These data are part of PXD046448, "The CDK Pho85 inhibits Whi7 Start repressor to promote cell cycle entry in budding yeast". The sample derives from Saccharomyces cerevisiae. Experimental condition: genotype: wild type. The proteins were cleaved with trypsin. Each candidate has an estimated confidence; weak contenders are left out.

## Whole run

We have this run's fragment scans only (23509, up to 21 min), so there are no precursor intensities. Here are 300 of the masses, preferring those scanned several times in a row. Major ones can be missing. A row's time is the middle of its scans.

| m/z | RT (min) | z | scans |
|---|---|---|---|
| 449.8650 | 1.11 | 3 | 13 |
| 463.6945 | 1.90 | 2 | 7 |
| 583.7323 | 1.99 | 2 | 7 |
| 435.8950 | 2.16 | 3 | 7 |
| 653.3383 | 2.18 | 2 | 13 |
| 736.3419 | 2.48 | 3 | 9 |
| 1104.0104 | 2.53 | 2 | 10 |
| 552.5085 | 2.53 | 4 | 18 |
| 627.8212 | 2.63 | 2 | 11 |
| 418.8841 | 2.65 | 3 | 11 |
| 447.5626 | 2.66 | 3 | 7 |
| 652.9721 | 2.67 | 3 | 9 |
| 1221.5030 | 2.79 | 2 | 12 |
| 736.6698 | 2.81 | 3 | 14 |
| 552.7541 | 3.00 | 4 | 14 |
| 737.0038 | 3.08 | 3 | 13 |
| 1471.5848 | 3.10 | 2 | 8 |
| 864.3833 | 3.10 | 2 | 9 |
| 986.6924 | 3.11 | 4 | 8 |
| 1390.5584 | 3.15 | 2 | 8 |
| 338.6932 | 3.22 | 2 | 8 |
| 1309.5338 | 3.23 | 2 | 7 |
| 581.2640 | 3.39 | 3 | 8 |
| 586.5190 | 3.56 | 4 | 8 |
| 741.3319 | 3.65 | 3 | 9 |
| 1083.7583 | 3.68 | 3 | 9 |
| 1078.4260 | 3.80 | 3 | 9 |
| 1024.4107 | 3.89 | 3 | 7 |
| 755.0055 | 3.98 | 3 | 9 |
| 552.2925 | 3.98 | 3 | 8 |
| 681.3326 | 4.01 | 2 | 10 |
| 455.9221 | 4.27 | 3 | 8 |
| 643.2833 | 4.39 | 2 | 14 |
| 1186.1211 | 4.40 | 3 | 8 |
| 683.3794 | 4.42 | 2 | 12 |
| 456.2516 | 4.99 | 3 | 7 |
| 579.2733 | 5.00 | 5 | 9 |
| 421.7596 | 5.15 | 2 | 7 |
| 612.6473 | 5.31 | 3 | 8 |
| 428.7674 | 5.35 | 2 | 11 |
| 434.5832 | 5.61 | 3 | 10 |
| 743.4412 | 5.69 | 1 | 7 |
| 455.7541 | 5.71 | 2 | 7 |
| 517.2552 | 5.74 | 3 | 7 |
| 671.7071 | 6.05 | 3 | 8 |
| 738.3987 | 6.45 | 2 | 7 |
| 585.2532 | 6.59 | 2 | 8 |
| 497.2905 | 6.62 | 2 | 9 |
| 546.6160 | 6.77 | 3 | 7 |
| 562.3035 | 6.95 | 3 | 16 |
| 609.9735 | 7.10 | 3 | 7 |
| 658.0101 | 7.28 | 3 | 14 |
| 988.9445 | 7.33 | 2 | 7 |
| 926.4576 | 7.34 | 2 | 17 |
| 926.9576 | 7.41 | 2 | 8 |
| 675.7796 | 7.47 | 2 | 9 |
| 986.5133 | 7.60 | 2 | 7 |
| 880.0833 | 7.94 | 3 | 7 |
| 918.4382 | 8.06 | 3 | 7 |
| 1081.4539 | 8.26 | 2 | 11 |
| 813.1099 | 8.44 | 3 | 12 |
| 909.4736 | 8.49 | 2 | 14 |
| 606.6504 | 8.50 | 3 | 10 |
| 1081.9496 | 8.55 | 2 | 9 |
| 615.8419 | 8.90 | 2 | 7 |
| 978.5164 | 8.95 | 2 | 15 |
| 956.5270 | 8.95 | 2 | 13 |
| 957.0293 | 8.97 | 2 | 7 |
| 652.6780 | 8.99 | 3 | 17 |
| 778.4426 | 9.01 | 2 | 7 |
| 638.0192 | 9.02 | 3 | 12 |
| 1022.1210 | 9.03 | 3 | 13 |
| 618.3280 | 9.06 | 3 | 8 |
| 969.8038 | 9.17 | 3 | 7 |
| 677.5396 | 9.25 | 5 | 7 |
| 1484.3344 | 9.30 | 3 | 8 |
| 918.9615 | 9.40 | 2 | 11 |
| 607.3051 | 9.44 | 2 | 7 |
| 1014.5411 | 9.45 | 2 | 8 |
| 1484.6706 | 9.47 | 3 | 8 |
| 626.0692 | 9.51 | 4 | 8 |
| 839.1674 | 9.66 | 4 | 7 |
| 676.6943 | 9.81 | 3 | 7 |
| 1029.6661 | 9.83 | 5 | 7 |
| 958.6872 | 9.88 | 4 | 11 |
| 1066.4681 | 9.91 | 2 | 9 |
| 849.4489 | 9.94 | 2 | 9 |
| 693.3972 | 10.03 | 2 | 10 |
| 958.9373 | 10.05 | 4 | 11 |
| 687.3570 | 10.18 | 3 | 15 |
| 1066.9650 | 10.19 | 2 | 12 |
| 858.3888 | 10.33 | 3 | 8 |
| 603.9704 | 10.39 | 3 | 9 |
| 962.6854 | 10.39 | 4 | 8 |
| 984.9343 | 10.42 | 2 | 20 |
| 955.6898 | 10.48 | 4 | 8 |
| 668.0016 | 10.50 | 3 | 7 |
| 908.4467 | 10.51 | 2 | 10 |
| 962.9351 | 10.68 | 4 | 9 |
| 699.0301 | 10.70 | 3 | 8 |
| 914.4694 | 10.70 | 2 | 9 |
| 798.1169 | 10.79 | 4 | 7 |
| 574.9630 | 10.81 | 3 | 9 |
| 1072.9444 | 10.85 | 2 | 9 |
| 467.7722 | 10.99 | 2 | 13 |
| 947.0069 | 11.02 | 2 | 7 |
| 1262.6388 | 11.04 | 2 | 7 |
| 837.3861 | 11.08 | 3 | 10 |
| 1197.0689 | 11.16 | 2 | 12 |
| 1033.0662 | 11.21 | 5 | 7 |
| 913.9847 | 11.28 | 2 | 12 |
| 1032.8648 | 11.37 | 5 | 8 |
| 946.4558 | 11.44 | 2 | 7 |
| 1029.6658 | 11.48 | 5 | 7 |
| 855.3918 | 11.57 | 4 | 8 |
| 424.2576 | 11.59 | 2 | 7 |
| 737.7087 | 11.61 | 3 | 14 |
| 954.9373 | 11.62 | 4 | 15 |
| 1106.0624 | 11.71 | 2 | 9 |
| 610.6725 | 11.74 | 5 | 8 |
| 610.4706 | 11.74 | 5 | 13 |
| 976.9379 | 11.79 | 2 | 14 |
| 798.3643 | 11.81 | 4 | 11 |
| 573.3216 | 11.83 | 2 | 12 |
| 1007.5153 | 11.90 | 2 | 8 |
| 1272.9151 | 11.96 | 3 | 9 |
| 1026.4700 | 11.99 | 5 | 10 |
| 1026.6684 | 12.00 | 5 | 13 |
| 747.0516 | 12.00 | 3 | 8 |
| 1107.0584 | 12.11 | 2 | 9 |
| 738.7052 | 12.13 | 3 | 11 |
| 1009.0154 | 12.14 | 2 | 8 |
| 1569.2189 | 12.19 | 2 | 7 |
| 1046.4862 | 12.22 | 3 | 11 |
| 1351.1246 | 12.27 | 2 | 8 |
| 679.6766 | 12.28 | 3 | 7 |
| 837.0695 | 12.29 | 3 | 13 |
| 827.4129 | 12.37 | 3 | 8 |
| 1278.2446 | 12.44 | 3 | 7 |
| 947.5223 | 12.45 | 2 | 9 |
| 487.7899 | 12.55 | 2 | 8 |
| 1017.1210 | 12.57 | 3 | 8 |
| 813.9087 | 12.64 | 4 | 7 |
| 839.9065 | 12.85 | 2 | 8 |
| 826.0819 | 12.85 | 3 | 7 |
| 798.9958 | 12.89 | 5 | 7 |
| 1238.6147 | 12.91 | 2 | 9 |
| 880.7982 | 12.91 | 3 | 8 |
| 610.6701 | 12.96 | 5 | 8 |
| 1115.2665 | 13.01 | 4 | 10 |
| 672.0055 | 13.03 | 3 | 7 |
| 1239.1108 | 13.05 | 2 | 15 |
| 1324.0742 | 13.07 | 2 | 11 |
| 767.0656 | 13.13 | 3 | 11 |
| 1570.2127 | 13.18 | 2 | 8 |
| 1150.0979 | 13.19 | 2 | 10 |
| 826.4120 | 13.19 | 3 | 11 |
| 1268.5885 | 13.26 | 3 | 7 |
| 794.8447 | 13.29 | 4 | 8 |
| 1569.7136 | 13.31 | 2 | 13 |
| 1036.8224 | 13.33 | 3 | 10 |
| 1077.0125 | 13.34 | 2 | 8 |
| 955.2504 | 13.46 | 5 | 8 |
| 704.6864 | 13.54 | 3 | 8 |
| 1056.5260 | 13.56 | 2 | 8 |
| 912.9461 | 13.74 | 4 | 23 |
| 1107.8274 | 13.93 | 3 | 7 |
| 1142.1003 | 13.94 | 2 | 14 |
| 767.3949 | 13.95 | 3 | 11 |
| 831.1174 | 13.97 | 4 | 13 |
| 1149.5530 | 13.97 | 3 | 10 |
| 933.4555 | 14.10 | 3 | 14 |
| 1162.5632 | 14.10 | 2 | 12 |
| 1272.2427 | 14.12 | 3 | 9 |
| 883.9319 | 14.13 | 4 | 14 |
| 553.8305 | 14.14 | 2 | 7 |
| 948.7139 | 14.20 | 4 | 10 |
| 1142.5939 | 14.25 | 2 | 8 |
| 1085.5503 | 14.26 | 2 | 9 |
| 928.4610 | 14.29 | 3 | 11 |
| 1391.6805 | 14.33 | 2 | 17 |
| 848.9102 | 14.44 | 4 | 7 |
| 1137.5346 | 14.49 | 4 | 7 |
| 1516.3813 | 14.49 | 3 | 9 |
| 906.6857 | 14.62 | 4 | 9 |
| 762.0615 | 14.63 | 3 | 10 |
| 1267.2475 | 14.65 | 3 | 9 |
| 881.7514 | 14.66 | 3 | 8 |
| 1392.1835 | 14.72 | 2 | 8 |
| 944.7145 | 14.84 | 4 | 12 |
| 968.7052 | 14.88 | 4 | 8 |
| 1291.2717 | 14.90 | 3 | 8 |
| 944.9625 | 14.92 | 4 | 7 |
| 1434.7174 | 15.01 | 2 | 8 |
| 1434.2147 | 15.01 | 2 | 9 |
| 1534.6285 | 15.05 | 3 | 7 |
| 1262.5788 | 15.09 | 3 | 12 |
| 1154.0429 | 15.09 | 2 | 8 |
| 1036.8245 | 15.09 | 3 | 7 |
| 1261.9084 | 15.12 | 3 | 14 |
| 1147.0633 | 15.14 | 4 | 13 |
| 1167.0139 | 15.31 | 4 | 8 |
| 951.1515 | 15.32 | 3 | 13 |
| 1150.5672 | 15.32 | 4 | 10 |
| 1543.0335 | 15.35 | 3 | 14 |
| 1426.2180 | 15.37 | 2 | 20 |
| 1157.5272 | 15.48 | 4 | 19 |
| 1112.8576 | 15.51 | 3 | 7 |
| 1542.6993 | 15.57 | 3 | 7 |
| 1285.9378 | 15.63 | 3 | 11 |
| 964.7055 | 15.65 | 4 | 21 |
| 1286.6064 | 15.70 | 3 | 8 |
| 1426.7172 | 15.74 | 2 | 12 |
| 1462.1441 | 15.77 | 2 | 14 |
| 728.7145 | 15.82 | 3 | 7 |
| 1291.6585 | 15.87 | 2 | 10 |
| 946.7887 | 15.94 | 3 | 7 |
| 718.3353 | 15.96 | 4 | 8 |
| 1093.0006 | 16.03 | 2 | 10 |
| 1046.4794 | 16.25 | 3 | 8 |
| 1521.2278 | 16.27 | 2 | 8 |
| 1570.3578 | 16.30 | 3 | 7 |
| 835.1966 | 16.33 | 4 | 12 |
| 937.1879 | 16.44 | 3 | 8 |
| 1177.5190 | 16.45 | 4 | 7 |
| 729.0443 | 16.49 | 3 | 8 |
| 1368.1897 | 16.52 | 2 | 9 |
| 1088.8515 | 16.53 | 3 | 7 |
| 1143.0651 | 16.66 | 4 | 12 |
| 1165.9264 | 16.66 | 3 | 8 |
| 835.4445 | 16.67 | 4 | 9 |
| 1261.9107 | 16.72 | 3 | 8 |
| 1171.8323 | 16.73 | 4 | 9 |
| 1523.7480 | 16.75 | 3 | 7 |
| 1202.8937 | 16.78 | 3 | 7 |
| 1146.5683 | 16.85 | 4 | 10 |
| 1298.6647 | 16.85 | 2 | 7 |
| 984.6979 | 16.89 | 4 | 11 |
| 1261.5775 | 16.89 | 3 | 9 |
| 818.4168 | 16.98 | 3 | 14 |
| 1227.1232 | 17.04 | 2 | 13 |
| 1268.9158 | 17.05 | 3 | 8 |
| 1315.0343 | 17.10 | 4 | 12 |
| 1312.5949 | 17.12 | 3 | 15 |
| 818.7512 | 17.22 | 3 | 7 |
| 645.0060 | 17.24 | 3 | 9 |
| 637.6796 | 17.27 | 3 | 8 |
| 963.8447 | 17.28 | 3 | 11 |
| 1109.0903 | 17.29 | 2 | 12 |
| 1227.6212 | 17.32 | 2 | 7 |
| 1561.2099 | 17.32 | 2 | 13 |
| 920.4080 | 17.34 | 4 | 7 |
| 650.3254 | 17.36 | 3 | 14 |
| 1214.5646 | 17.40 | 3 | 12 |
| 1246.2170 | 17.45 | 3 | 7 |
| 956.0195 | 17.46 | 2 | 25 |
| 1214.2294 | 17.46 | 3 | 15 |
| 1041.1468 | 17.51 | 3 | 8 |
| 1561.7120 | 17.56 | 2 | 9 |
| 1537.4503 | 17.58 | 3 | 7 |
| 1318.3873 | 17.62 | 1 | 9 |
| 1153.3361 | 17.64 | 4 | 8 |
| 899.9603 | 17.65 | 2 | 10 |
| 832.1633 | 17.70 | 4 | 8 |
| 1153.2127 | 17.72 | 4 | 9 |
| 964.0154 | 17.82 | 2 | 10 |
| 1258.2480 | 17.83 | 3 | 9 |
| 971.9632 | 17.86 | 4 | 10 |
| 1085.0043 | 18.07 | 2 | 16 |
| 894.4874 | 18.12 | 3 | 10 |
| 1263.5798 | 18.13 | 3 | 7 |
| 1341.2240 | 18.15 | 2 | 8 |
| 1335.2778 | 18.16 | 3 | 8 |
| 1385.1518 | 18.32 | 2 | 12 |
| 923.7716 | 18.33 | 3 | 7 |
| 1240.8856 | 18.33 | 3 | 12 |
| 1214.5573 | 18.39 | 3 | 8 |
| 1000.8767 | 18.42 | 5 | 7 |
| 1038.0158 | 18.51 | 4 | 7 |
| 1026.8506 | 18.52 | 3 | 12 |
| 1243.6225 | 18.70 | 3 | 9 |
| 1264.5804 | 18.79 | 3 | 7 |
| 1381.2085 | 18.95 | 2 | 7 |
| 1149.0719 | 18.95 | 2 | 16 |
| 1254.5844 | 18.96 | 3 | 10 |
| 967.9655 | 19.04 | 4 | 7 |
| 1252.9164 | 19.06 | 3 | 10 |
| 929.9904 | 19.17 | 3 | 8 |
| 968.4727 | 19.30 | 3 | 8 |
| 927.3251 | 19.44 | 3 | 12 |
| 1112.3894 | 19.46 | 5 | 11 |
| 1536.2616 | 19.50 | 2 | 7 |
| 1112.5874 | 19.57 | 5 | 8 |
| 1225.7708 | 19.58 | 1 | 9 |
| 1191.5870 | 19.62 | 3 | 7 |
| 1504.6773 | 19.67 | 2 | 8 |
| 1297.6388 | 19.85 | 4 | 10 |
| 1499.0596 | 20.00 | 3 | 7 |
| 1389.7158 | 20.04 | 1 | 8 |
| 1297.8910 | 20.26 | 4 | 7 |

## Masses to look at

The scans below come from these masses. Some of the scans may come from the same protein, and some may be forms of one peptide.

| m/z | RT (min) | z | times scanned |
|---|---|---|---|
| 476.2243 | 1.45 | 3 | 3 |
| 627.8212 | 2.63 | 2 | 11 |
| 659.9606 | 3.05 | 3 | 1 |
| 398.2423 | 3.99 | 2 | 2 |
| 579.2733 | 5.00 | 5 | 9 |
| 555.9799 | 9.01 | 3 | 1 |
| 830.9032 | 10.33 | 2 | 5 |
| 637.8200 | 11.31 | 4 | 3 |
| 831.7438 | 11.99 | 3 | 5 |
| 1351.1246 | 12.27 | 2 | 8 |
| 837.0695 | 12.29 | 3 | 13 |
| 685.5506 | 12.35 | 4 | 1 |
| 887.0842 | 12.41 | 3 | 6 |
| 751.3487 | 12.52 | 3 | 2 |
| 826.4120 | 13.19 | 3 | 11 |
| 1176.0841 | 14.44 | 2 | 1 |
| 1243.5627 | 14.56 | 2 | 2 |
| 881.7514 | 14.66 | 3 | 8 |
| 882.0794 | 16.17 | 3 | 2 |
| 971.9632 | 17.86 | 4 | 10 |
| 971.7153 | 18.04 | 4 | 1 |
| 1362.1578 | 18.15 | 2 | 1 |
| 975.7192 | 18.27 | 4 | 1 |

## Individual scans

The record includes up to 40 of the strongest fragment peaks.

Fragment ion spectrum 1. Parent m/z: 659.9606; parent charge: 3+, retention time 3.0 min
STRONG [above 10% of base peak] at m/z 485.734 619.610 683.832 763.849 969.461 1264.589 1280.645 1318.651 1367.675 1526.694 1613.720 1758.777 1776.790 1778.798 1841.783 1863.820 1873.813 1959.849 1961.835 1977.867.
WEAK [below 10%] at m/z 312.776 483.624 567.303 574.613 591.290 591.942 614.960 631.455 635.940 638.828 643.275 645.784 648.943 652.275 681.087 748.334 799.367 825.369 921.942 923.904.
Match: NSYSC(cam)SVVHEGLHNHHT [weak, 40%]
Peak labels:
1613.720 y14
1776.790 y15
1977.867 parent
1526.694 y13
1863.820 y16
763.849 y13++
1758.777 y15-H2O
683.832 y12++
1841.783 b16-NH3
923.904 y16-NH3++

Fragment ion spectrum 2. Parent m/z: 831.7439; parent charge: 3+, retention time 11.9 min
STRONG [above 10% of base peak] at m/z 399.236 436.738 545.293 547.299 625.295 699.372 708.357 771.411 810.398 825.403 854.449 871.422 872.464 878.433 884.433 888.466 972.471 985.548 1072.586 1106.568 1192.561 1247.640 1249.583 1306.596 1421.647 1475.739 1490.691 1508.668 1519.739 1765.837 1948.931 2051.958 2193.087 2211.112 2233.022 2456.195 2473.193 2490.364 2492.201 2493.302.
Match: RLEW(ox)VASISGGVSYTYYPDSVK [very weak, 35%]
Peak labels:
972.471 y8
708.357 y6
545.293 y5
771.411 b6
871.422 y7
1948.931 b17
884.433 b16-H2O++
399.236 b3

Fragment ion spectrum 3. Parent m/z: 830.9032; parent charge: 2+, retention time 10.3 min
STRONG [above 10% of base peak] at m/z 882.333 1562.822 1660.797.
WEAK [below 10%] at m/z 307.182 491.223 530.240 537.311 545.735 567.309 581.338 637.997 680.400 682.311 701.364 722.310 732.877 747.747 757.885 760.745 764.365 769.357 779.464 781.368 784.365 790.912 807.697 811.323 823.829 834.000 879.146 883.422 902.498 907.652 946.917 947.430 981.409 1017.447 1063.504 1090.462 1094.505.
Match: VPQLEIVPNS(ph)AEER [strong, 90%]
Source protein: Alpha-S1-casein (CSN1S1, P02662, Bos taurus), a common contaminant
Peak labels:
1660.797 parent
882.333 y7
779.464 b7
680.400 b6
781.368 y13++
883.422 y8-H3PO4
784.365 y7-H3PO4
981.409 y8
567.309 b5
307.182 b3-H2O
1094.505 y9

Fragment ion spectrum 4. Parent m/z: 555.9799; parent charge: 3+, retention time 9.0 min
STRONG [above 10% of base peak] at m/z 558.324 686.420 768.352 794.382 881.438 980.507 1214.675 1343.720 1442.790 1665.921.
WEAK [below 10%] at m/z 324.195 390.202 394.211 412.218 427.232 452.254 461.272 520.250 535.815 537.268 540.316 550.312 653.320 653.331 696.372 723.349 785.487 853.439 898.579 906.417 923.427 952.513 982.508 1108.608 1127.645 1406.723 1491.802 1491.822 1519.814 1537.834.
Match: unidentified

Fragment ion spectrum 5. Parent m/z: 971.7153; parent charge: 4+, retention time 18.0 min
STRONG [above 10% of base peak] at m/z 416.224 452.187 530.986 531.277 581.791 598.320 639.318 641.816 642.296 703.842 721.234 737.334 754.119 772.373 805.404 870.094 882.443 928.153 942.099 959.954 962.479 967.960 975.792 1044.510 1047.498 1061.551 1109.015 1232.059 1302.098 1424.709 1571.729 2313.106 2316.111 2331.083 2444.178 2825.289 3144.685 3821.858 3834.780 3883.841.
Match: KQVTLTC(cam)MVTDFM(ox)PEDIYVEWTNNGKTELNYK [strong, 90%]
Peak labels:
2313.106 y19
1571.729 b13
3883.841 parent
639.318 b11++
1424.709 b12
531.277 b9++
1302.098 b21++
962.479 b8
1044.510 b9-NH3
1061.551 b9
416.224 b7++
703.842 b12-H2O++

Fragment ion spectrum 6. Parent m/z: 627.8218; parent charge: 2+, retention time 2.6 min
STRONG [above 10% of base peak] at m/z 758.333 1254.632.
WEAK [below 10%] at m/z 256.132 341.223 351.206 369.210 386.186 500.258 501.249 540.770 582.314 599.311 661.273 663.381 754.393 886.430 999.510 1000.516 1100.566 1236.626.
Match: GPTIKPC(cam)PPC(cam)K [very strong, 99%]
Peak labels:
1254.632 parent
758.333 y6
501.249 y4
886.430 y7
351.206 b4-H2O
369.210 b4
754.393 b7
1100.566 y9
999.510 y8
256.132 b3
661.273 y5
599.311 y10++
386.186 y3-H2O
500.258 y8++

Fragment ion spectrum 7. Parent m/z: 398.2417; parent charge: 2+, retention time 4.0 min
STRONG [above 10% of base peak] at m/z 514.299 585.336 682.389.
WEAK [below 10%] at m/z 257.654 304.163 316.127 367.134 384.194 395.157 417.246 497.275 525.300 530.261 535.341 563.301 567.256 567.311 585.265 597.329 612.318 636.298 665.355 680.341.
Match: LPAPIER [very strong, 99%]
Peak labels:
514.299 y4
682.389 y6
585.336 y5
417.246 y3
497.275 y4-NH3
257.654 y4++
304.163 y2

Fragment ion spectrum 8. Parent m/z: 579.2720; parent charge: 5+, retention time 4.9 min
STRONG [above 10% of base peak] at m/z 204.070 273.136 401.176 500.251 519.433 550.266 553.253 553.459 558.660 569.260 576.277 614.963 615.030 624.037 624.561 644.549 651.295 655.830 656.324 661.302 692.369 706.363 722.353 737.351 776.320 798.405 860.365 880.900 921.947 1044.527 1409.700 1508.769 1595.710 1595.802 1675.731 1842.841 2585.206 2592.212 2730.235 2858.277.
Match: N(deam)WVERNSYSC(cam)SVVHEGLHNHHTTK [weak, 40%] or NWVERN(deam)SYSC(cam)SVVHEGLHNHHTTK [very weak, 30%] or NWVERNSYSC(cam)SVVHEGLHNHHTTK picked at isotope +1 [very weak, 10%]
Peak labels, assuming the first:
1409.700 y12
1595.802 y14
1508.769 y13
655.830 y11++
569.260 b9++
798.405 y14++
1842.841 y16
614.963 y16+++
921.947 y16++
401.176 b3
1044.527 y9
860.365 b14++

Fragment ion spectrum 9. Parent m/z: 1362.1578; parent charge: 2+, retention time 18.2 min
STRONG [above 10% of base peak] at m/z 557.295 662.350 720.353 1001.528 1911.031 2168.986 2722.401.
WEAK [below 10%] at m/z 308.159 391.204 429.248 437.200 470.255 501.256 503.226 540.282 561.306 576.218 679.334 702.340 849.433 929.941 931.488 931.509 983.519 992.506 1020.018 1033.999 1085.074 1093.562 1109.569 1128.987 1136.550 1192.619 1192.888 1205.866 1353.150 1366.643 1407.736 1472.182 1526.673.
Match: TTAPSVYPLAPVC(cam)GDTTGSSVTLGC(cam)LV [strong, 90%]
Peak labels:
1001.528 b10
720.353 b7
662.350 y6
557.295 b6
1353.150 parent-H2O++
992.506 y10
561.306 y5
1093.562 y11
983.519 b10-H2O
702.340 b7-H2O
1366.643 y14
391.204 y3
1526.673 y15

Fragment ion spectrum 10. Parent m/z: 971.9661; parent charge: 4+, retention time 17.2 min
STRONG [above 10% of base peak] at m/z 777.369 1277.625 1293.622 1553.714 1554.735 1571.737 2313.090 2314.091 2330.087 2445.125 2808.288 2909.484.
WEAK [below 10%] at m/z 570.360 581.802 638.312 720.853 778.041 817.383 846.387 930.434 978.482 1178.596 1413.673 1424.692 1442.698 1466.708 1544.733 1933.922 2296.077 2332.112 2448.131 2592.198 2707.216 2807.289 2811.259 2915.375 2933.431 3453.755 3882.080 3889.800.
Match: KQVTLTC(cam)M(ox)VTDFMPEDIYVEWTNN(deam)GKTELNYK [weak, 60%] or KQVTLTC(cam)M(ox)VTDFMPEDIYVEWTN(deam)NGKTELNYK [very weak, 10%] or KQVTLTC(cam)M(ox)VTDFMPEDIYVEWTNNGKTELN(deam)YK [very weak, 10%]
The fragments leave the site open.
Peak labels, assuming the first:
2314.091 y19
1293.622 b11
1571.737 b13
2445.125 y20
2808.288 y23
1553.714 b13-H2O
777.369 b13-H2O++
2707.216 y22
720.853 b12++
1178.596 b10
638.312 b11-H2O++
570.360 b5
978.482 b8
2296.077 y19-H2O
930.434 y15++
2592.198 y21

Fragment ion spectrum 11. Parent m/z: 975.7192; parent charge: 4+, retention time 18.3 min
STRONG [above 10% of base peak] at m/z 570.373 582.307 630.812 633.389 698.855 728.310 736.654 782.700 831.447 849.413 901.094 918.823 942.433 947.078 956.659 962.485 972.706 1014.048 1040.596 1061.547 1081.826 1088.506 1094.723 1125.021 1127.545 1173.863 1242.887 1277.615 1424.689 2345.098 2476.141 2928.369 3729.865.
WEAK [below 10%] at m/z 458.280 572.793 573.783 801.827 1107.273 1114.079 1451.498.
Match: KQVTLTC(cam)MVTDFMPEDIYVEW(diox)TNNGKTELNYK [very weak, 30%]
Peak labels:
2345.098 y19
1424.689 b12
2476.141 y20
1277.615 b11
1061.547 b9
831.447 b7
962.485 b8
630.812 b11-NH3++
1127.545 b19-H2O++
947.078 y23+++
572.793 b10-H2O++

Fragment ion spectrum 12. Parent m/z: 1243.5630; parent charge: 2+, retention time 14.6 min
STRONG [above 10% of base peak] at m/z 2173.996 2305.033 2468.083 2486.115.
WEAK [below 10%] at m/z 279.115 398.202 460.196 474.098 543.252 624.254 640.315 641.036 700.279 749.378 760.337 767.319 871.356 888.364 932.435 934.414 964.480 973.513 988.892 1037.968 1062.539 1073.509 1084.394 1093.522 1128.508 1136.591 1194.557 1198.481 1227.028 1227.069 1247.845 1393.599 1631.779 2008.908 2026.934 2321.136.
Match: TELNYKNTEPVLDSDGSYFMY [very strong, 99%]
Peak labels:
2486.115 parent
2173.996 b19
2305.033 b20
1093.522 b9
1393.599 y12
2026.934 b18
460.196 y3
1084.394 y9
2008.908 b18-H2O
1128.508 y19++
749.378 b6
767.319 y6
964.480 b8
932.435 b17++

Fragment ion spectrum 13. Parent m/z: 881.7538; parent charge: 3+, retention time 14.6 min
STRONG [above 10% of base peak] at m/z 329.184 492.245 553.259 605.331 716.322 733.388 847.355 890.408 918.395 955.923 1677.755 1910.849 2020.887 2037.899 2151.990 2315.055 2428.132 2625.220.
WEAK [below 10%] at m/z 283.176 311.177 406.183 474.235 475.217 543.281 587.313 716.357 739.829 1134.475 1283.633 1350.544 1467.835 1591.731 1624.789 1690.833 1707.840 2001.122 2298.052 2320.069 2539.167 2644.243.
Match: NTLYLQM(ox)SSLKSEDTALYYC(cam)AR [strong, 90%]
Peak labels:
2315.055 y19
2151.990 y18
2428.132 y20
1910.849 y16
492.245 b4
955.923 y16++
2020.887 y17-H2O
329.184 b3
605.331 b5
733.388 b6
587.313 b5-H2O
2298.052 y19-NH3
474.235 b4-H2O
406.183 y3
311.177 b3-H2O
475.217 b4-NH3
716.357 b6-NH3

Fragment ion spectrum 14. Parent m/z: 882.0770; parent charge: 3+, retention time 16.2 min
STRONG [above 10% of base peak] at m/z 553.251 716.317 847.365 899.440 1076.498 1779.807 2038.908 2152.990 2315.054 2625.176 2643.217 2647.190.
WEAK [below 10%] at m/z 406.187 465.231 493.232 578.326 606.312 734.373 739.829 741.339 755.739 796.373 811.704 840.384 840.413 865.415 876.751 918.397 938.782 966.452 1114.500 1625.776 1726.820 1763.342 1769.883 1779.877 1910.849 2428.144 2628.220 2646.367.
Compared with scan 13, the neutral mass is about 0.97 Da heavier. Recurring here: that scan's y3, y16, y19 and y20. Moved by the same mass: that scan's b5 to 606.312, b6 to 734.373.
Match: N(deam)TLYLQM(ox)SSLKSEDTALYYC(cam)AR [weak, 50%]
Peak labels:
2038.908 y17
2315.054 y19
1076.498 y18++
734.373 b6
493.232 b4
2428.144 y20
1910.849 y16
465.231 a4
1114.500 y9-H2O
406.187 y3
606.312 b5

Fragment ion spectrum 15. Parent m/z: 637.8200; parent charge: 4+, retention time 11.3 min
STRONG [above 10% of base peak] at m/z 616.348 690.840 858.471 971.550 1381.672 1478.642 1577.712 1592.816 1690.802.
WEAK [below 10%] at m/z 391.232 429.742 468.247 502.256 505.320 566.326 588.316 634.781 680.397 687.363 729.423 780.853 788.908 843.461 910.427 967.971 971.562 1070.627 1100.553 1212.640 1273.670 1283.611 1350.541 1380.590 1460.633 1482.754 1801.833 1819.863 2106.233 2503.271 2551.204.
Match: YKVPQLEIVPNS(ph)AEERLHSMK [moderate, 80%] or YKVPQLEIVPNSAEERLHS(ph)MK [very weak, 10%]
The fragments leave the site open.
Source protein: Alpha-S1-casein (CSN1S1, P02662, Bos taurus), a common contaminant
Peak labels, assuming the first:
1478.642 y12
1577.712 y13
690.840 y12-H3PO4++
858.471 b7
971.550 b8
1690.802 y14
1592.816 y14-H3PO4
616.348 b5
729.423 b6
1460.633 y12-H2O
1100.553 y9
1070.627 b9
1283.611 y11-H3PO4
780.853 y13-NH3++
680.397 internal-PQLEIV
1819.863 y15
1801.833 y15-H2O
391.232 b3
429.742 b7++
910.427 y15++
468.247 internal-PQLE

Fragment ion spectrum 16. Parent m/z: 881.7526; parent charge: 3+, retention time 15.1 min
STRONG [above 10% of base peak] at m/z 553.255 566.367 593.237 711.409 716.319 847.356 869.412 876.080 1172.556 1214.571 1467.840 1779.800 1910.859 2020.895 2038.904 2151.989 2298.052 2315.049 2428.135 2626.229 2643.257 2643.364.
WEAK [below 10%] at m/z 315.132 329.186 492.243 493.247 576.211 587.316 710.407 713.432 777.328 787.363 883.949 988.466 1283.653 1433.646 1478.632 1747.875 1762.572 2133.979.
Same precursor as scan 13 and at about the same time. The peaks in common include that scan's b4, y16, y18, y19 and y20.
Match: NTLYLQM(ox)SSLKSEDTALYYC(cam)AR [weak, 60%]
Peak labels:
2315.049 y19
2428.135 y20
2038.904 y17
2151.989 y18
1214.571 y20++
1910.859 y16
2020.895 y17-H2O
587.316 b5-H2O
492.243 b4
2133.979 y18-H2O

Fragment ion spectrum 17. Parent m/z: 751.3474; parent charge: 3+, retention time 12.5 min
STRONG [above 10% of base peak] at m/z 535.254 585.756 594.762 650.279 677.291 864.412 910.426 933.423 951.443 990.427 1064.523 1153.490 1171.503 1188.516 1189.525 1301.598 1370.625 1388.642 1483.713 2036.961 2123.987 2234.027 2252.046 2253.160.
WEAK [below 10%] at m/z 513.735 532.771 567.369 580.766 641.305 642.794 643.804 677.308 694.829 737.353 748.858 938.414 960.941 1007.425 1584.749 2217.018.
Match: unassigned

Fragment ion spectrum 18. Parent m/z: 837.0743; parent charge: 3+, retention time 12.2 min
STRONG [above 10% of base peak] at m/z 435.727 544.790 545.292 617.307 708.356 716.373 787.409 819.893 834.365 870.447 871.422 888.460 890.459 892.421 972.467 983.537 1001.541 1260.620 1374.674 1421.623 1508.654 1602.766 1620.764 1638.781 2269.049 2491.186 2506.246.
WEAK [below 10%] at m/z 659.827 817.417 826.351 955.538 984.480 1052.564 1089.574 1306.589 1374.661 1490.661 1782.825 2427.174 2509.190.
Match: RLEW(diox)VASISGGVSYTYYPDSVK [very weak, 35%]
Peak labels:
972.467 y8
545.292 y5
708.356 y6
871.422 y7
787.409 b6
716.373 b5
617.307 b4

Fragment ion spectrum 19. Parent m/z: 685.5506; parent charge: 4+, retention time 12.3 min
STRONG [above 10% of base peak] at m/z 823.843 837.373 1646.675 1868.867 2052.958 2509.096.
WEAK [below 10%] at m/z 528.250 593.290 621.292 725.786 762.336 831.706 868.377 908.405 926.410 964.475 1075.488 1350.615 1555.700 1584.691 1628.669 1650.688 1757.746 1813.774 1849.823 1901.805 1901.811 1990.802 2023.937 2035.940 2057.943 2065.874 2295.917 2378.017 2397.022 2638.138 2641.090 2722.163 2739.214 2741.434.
Match: TELNYKNTEPVLDSDGSYFMYSK, carrying a calcium ion in place of two protons (+37.947 Da) at an undetermined site [strong, 90%]
Peak labels:
2509.096 y21
1646.675 y14
823.843 y14++
2638.138 y22
1628.669 y14-H2O
2378.017 y20-H2O
528.250 y4
1901.811 b17
1757.746 b15
621.292 b5
1990.802 y17
593.290 a5
1555.700 b13
964.475 b8
725.786 y12++

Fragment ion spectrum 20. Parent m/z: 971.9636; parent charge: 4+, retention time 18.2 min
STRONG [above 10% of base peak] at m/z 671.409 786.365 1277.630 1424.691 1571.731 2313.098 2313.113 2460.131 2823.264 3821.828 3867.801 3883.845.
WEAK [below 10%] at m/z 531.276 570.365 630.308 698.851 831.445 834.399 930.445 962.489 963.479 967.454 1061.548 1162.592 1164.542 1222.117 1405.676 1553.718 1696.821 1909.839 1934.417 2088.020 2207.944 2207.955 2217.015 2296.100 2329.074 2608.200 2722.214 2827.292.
Compared with scan 5, this peptide measures about 0.99 Da heavier. The peaks in common include that scan's b8, b9, b9++, b12 and b13.
Match: KQVTLTC(cam)MVTDFM(ox)PEDIYVEWTNN(deam)GKTELNYK [weak, 60%] or KQVTLTC(cam)MVTDFM(ox)PEDIYVEWTNNGKTELN(deam)YK [very weak, 15%] or KQVTLTC(cam)MVTDFM(ox)PEDIYVEWTN(deam)NGKTELNYK [very weak, 10%]
The fragments leave the site open.
Peak labels, assuming the first:
1571.731 b13
1424.691 b12
1277.630 b11
786.365 b13++
671.409 b6
2608.200 y21
1553.718 b13-H2O
1162.592 b10
570.365 b5
1061.548 b9
1164.542 y10-NH3
2088.020 y17
831.445 b7
531.276 b9++
1696.821 y14
2217.015 y18
930.445 y15++
630.308 b11-H2O++
962.489 b8
967.454 parent-H2O++++
2296.100 y19-H2O

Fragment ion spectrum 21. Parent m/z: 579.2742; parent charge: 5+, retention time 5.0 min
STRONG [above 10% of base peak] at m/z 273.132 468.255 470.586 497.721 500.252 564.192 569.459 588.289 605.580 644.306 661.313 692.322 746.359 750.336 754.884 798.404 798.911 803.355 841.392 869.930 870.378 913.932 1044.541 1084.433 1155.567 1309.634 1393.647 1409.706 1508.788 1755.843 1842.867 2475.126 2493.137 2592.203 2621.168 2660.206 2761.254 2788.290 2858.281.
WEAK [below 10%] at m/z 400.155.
Match: NWVERN(deam)SYSC(cam)SVVHEGLHNHHTTK [very weak, 35%] or N(deam)WVERNSYSC(cam)SVVHEGLHNHHTTK [very weak, 35%] or NWVERNSYSC(cam)SVVHEGLHNHHTTK picked at isotope +1 [very weak, 15%]
Peak labels, assuming the first:
2592.203 y22
1409.706 y12
1755.843 y15
1842.867 y16
2475.126 y21-H2O
2761.254 y23-NH3
2493.137 y21
1508.788 y13
1155.567 y10-H2O
273.132 a2
870.378 b7-NH3
468.255 y4-H2O
798.911 y14++ isotope
754.884 y13++
798.404 y14++
1044.541 y9

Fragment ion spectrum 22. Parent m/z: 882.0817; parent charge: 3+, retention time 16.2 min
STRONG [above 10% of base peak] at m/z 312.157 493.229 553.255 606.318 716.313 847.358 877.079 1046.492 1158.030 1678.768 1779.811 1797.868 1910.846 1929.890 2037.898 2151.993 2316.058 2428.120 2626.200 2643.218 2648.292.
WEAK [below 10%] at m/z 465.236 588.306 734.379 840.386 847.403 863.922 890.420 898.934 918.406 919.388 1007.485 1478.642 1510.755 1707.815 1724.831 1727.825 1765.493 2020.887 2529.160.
Compared with scan 13, this peptide measures about 0.98 Da heavier. The peaks in common include that scan's y16, y18 and y20. Shifted by that mass: that scan's b4 to 493.229, b5 to 606.318, b6 to 734.379.
Match: N(deam)TLYLQM(ox)SSLKSEDTALYYC(cam)AR [weak, 55%]
Peak labels:
2151.993 y18
1910.846 y16
493.229 b4
312.157 b3-H2O
606.318 b5
1158.030 y19++
2428.120 y20
2020.887 y17-H2O
588.306 b5-H2O
734.379 b6
2529.160 y21

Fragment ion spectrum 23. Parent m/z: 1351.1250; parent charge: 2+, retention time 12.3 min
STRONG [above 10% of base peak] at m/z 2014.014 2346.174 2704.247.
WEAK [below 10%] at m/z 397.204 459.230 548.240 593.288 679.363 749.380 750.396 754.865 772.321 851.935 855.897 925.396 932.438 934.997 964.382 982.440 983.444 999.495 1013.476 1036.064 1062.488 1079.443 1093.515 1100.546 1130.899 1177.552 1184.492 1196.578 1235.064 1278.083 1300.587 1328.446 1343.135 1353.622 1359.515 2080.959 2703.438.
Against scan 12, this peptide measures about 215.12 Da heavier. Shared peaks include scan 12's b6, b9 and b17++. Moved by the same mass: scan 12's y6 to 982.440 (y8 here).
Match: TELNYKNTEPVLDSDGSYFMYSK [strong, 90%]
Peak labels:
1093.515 b9
2080.959 y18
397.204 y3
983.444 y8 isotope
982.440 y8
1300.587 y22++
925.396 y7
1184.492 y10
1278.083 b22++
1079.443 y9-H2O
749.380 b6
932.438 b17++

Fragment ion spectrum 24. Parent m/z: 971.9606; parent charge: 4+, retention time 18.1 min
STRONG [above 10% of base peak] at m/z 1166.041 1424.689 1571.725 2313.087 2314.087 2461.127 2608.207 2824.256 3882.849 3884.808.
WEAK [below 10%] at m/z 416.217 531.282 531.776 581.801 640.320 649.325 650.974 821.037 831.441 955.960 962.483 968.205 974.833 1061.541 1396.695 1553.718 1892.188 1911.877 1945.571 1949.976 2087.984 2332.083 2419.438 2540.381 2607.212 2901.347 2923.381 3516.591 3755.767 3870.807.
Relative to scan 5, the neutral mass is about 0.98 Da heavier. Recurring here: that scan's b7++, b8, b9, b9++, b12 and b13. Shifted by that mass: scan 5's y19 to 2314.087.
Match: KQVTLTC(cam)MVTDFM(ox)PEDIYVEWTNN(deam)GKTELNYK [weak, 50%] or KQVTLTC(cam)MVTDFM(ox)PEDIYVEWTNNGKTELN(deam)YK [very weak, 20%] or KQVTLTC(cam)MVTDFM(ox)PEDIYVEWTN(deam)NGKTELNYK [very weak, 10%]
The fragments leave the site open.
Peak labels, assuming the first:
2314.087 y19
3884.808 parent
1571.725 b13
2461.127 y20
1424.689 b12
2824.256 y23
2608.207 y21
831.441 b7
1553.718 b13-H2O
1396.695 a12
962.483 b8
2923.381 y24
581.801 b10++
416.217 b7++
2087.984 y17
821.037 y20+++
1061.541 b9
531.282 b9++
649.325 y5-NH3
955.960 parent-CH4SO++++

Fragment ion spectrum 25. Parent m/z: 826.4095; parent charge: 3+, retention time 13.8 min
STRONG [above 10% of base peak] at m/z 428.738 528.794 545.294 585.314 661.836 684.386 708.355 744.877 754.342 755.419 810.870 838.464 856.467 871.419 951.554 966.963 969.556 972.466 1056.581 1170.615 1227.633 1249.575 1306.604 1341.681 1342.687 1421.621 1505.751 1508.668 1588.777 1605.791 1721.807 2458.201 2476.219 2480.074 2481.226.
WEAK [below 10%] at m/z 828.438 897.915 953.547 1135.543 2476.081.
Match: RLEWVASISGGVSYTYYPDSVK [strong, 90%]
Peak labels:
545.294 y5
708.355 y6
871.419 y7
972.466 y8
684.386 b5
755.419 b6
1342.687 b13
585.314 b4
1505.751 b14
966.963 b17++
744.877 b14-NH3++
1135.543 y9

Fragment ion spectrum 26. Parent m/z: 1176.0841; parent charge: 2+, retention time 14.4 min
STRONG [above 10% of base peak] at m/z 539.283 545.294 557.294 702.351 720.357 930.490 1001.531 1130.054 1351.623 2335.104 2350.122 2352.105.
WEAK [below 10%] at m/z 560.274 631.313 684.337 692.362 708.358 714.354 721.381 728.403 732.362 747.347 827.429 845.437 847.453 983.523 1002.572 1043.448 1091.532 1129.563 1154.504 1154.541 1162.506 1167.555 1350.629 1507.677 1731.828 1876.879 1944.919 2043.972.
Relative to scan 9, this peptide measures about 372.15 Da lighter. The peaks in common include that scan's b6, b7 and b10. Moved by the same mass: scan 9's y15 to 1154.504 (y12 here).
Match: TTAPSVYPLAPVC(cam)GDTTGSSVTLG [strong, 90%]
Peak labels:
1001.531 b10
720.357 b7
545.294 y6-H2O
557.294 b6
702.351 b7-H2O
930.490 b9
539.283 b6-H2O
983.523 b10-H2O
1944.919 b20-H2O
1350.629 y14
1167.555 parent-NH3++
1154.504 y12
2043.972 b21-H2O
692.362 a7
721.381 y8
1731.828 b17

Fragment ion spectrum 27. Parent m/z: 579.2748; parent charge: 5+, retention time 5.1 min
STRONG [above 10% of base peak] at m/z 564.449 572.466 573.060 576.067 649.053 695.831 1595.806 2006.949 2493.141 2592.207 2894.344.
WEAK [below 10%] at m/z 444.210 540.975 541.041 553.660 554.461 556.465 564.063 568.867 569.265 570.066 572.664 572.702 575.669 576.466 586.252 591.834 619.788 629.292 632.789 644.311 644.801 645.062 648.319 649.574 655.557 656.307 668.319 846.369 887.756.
Match: unassigned

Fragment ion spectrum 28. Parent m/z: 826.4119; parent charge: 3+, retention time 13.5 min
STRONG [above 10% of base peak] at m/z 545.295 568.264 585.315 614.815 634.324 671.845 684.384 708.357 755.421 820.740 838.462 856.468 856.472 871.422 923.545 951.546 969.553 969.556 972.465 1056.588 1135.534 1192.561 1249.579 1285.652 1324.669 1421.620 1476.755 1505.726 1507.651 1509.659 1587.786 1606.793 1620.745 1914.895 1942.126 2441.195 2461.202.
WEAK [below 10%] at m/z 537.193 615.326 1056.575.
Same precursor as scan 25 and at about the same time. The peaks in common include scan 25's b4, b5, b6, y5, y6, y7, y8 and y9.
Match: RLEWVASISGGVSYTYYPDSVK [strong, 90%]
Peak labels:
972.465 y8
545.295 y5
708.357 y6
871.422 y7
820.740 parent-NH3+++
684.384 b5
755.421 b6
585.315 b4
1135.534 y9
568.264 y9++

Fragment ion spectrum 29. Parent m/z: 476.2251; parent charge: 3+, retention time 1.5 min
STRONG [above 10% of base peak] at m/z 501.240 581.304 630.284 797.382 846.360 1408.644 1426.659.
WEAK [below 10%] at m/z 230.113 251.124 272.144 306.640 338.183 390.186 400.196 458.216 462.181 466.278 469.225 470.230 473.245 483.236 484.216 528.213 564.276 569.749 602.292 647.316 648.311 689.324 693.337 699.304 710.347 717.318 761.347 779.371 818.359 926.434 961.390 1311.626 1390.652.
Match: unassigned

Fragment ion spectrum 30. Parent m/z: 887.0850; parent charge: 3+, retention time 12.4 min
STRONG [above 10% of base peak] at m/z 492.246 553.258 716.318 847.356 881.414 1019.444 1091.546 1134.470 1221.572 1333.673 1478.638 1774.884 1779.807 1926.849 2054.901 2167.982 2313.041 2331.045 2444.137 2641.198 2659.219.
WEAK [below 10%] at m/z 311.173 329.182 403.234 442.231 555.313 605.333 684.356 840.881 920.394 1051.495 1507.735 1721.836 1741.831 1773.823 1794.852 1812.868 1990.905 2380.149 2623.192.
Match: none found

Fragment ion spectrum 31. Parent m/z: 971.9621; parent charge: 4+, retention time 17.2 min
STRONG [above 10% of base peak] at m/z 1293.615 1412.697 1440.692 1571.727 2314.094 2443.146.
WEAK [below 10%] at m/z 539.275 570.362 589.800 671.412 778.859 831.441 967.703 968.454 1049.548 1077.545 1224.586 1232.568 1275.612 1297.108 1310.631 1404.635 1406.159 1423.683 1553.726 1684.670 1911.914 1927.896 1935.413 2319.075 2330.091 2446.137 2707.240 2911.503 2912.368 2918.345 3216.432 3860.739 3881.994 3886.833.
Match: KQVTLTC(cam)M(ox)VTDFMPEDIYVEWTNN(deam)GKTELNYK [weak, 50%] or KQVTLTC(cam)M(ox)VTDFMPEDIYVEWTN(deam)NGKTELNYK [very weak, 10%] or KQVTLTC(cam)M(ox)VTDFMPEDIYVEWTNNGKTELN(deam)YK [very weak, 10%]
The fragments leave the site open.
Peak labels, assuming the first:
2314.094 y19
1440.692 b12
1293.615 b11
1571.727 b13
1412.697 a12
2707.240 y22
1049.548 a9
570.362 b5
589.800 b10++
967.703 parent-NH3++++
539.275 b9++
1275.612 b11-H2O
831.441 b7
1077.545 b9
671.412 b6
1553.726 b13-H2O
1404.635 y23++

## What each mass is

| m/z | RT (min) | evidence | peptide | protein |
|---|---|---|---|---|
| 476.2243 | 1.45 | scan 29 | unknown | - |
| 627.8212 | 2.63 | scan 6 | GPTIKPC(cam)PPC(cam)K | - |
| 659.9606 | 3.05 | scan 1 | NSYSC(cam)SVVHEGLHNHHT (only a guess) | - |
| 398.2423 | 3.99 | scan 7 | LPAPIER | - |
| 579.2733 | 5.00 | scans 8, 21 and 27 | N(deam)WVERNSYSC(cam)SVVHEGLHNHHTTK (modification uncertain) | - |
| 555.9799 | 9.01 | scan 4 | unknown | - |
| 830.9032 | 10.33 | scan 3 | VPQLEIVPNS(ph)AEER | CSN1S1 of Bos taurus, a contaminant |
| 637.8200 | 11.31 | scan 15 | YKVPQLEIVPNS(ph)AEERLHSMK (site uncertain) | CSN1S1 of Bos taurus, a contaminant |
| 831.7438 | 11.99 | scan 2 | RLEW(ox)VASISGGVSYTYYPDSVK (only a guess) | - |
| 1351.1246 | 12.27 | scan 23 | TELNYKNTEPVLDSDGSYFMYSK | - |
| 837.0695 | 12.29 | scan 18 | RLEW(diox)VASISGGVSYTYYPDSVK (only a guess) | - |
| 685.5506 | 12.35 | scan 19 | TELNYKNTEPVLDSDGSYFMYSK with a calcium ion in place of two protons (+37.947 Da) (unlocalised) | - |
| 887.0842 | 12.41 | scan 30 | unknown | - |
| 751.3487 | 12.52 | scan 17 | unknown | - |
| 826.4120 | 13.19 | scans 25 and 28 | RLEWVASISGGVSYTYYPDSVK | - |
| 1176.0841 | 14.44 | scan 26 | TTAPSVYPLAPVC(cam)GDTTGSSVTLG | - |
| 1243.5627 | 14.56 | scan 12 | TELNYKNTEPVLDSDGSYFMY | - |
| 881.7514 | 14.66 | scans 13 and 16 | NTLYLQM(ox)SSLKSEDTALYYC(cam)AR | - |
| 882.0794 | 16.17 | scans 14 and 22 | N(deam)TLYLQM(ox)SSLKSEDTALYYC(cam)AR (uncertain) | - |
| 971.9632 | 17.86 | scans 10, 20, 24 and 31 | KQVTLTC(cam)MVTDFM(ox)PEDIYVEWTNN(deam)GKTELNYK (site uncertain) | - |
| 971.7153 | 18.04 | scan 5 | KQVTLTC(cam)MVTDFM(ox)PEDIYVEWTNNGKTELNYK | - |
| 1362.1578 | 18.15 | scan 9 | TTAPSVYPLAPVC(cam)GDTTGSSVTLGC(cam)LV | - |
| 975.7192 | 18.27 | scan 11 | KQVTLTC(cam)MVTDFMPEDIYVEW(diox)TNNGKTELNYK (only a guess) | - |

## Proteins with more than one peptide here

- Scans 3 and 15: 2 peptides of Alpha-S1-casein (CSN1S1, P02662, Bos taurus), a common contaminant. These scans cover residues 119-139 of its 214 residues.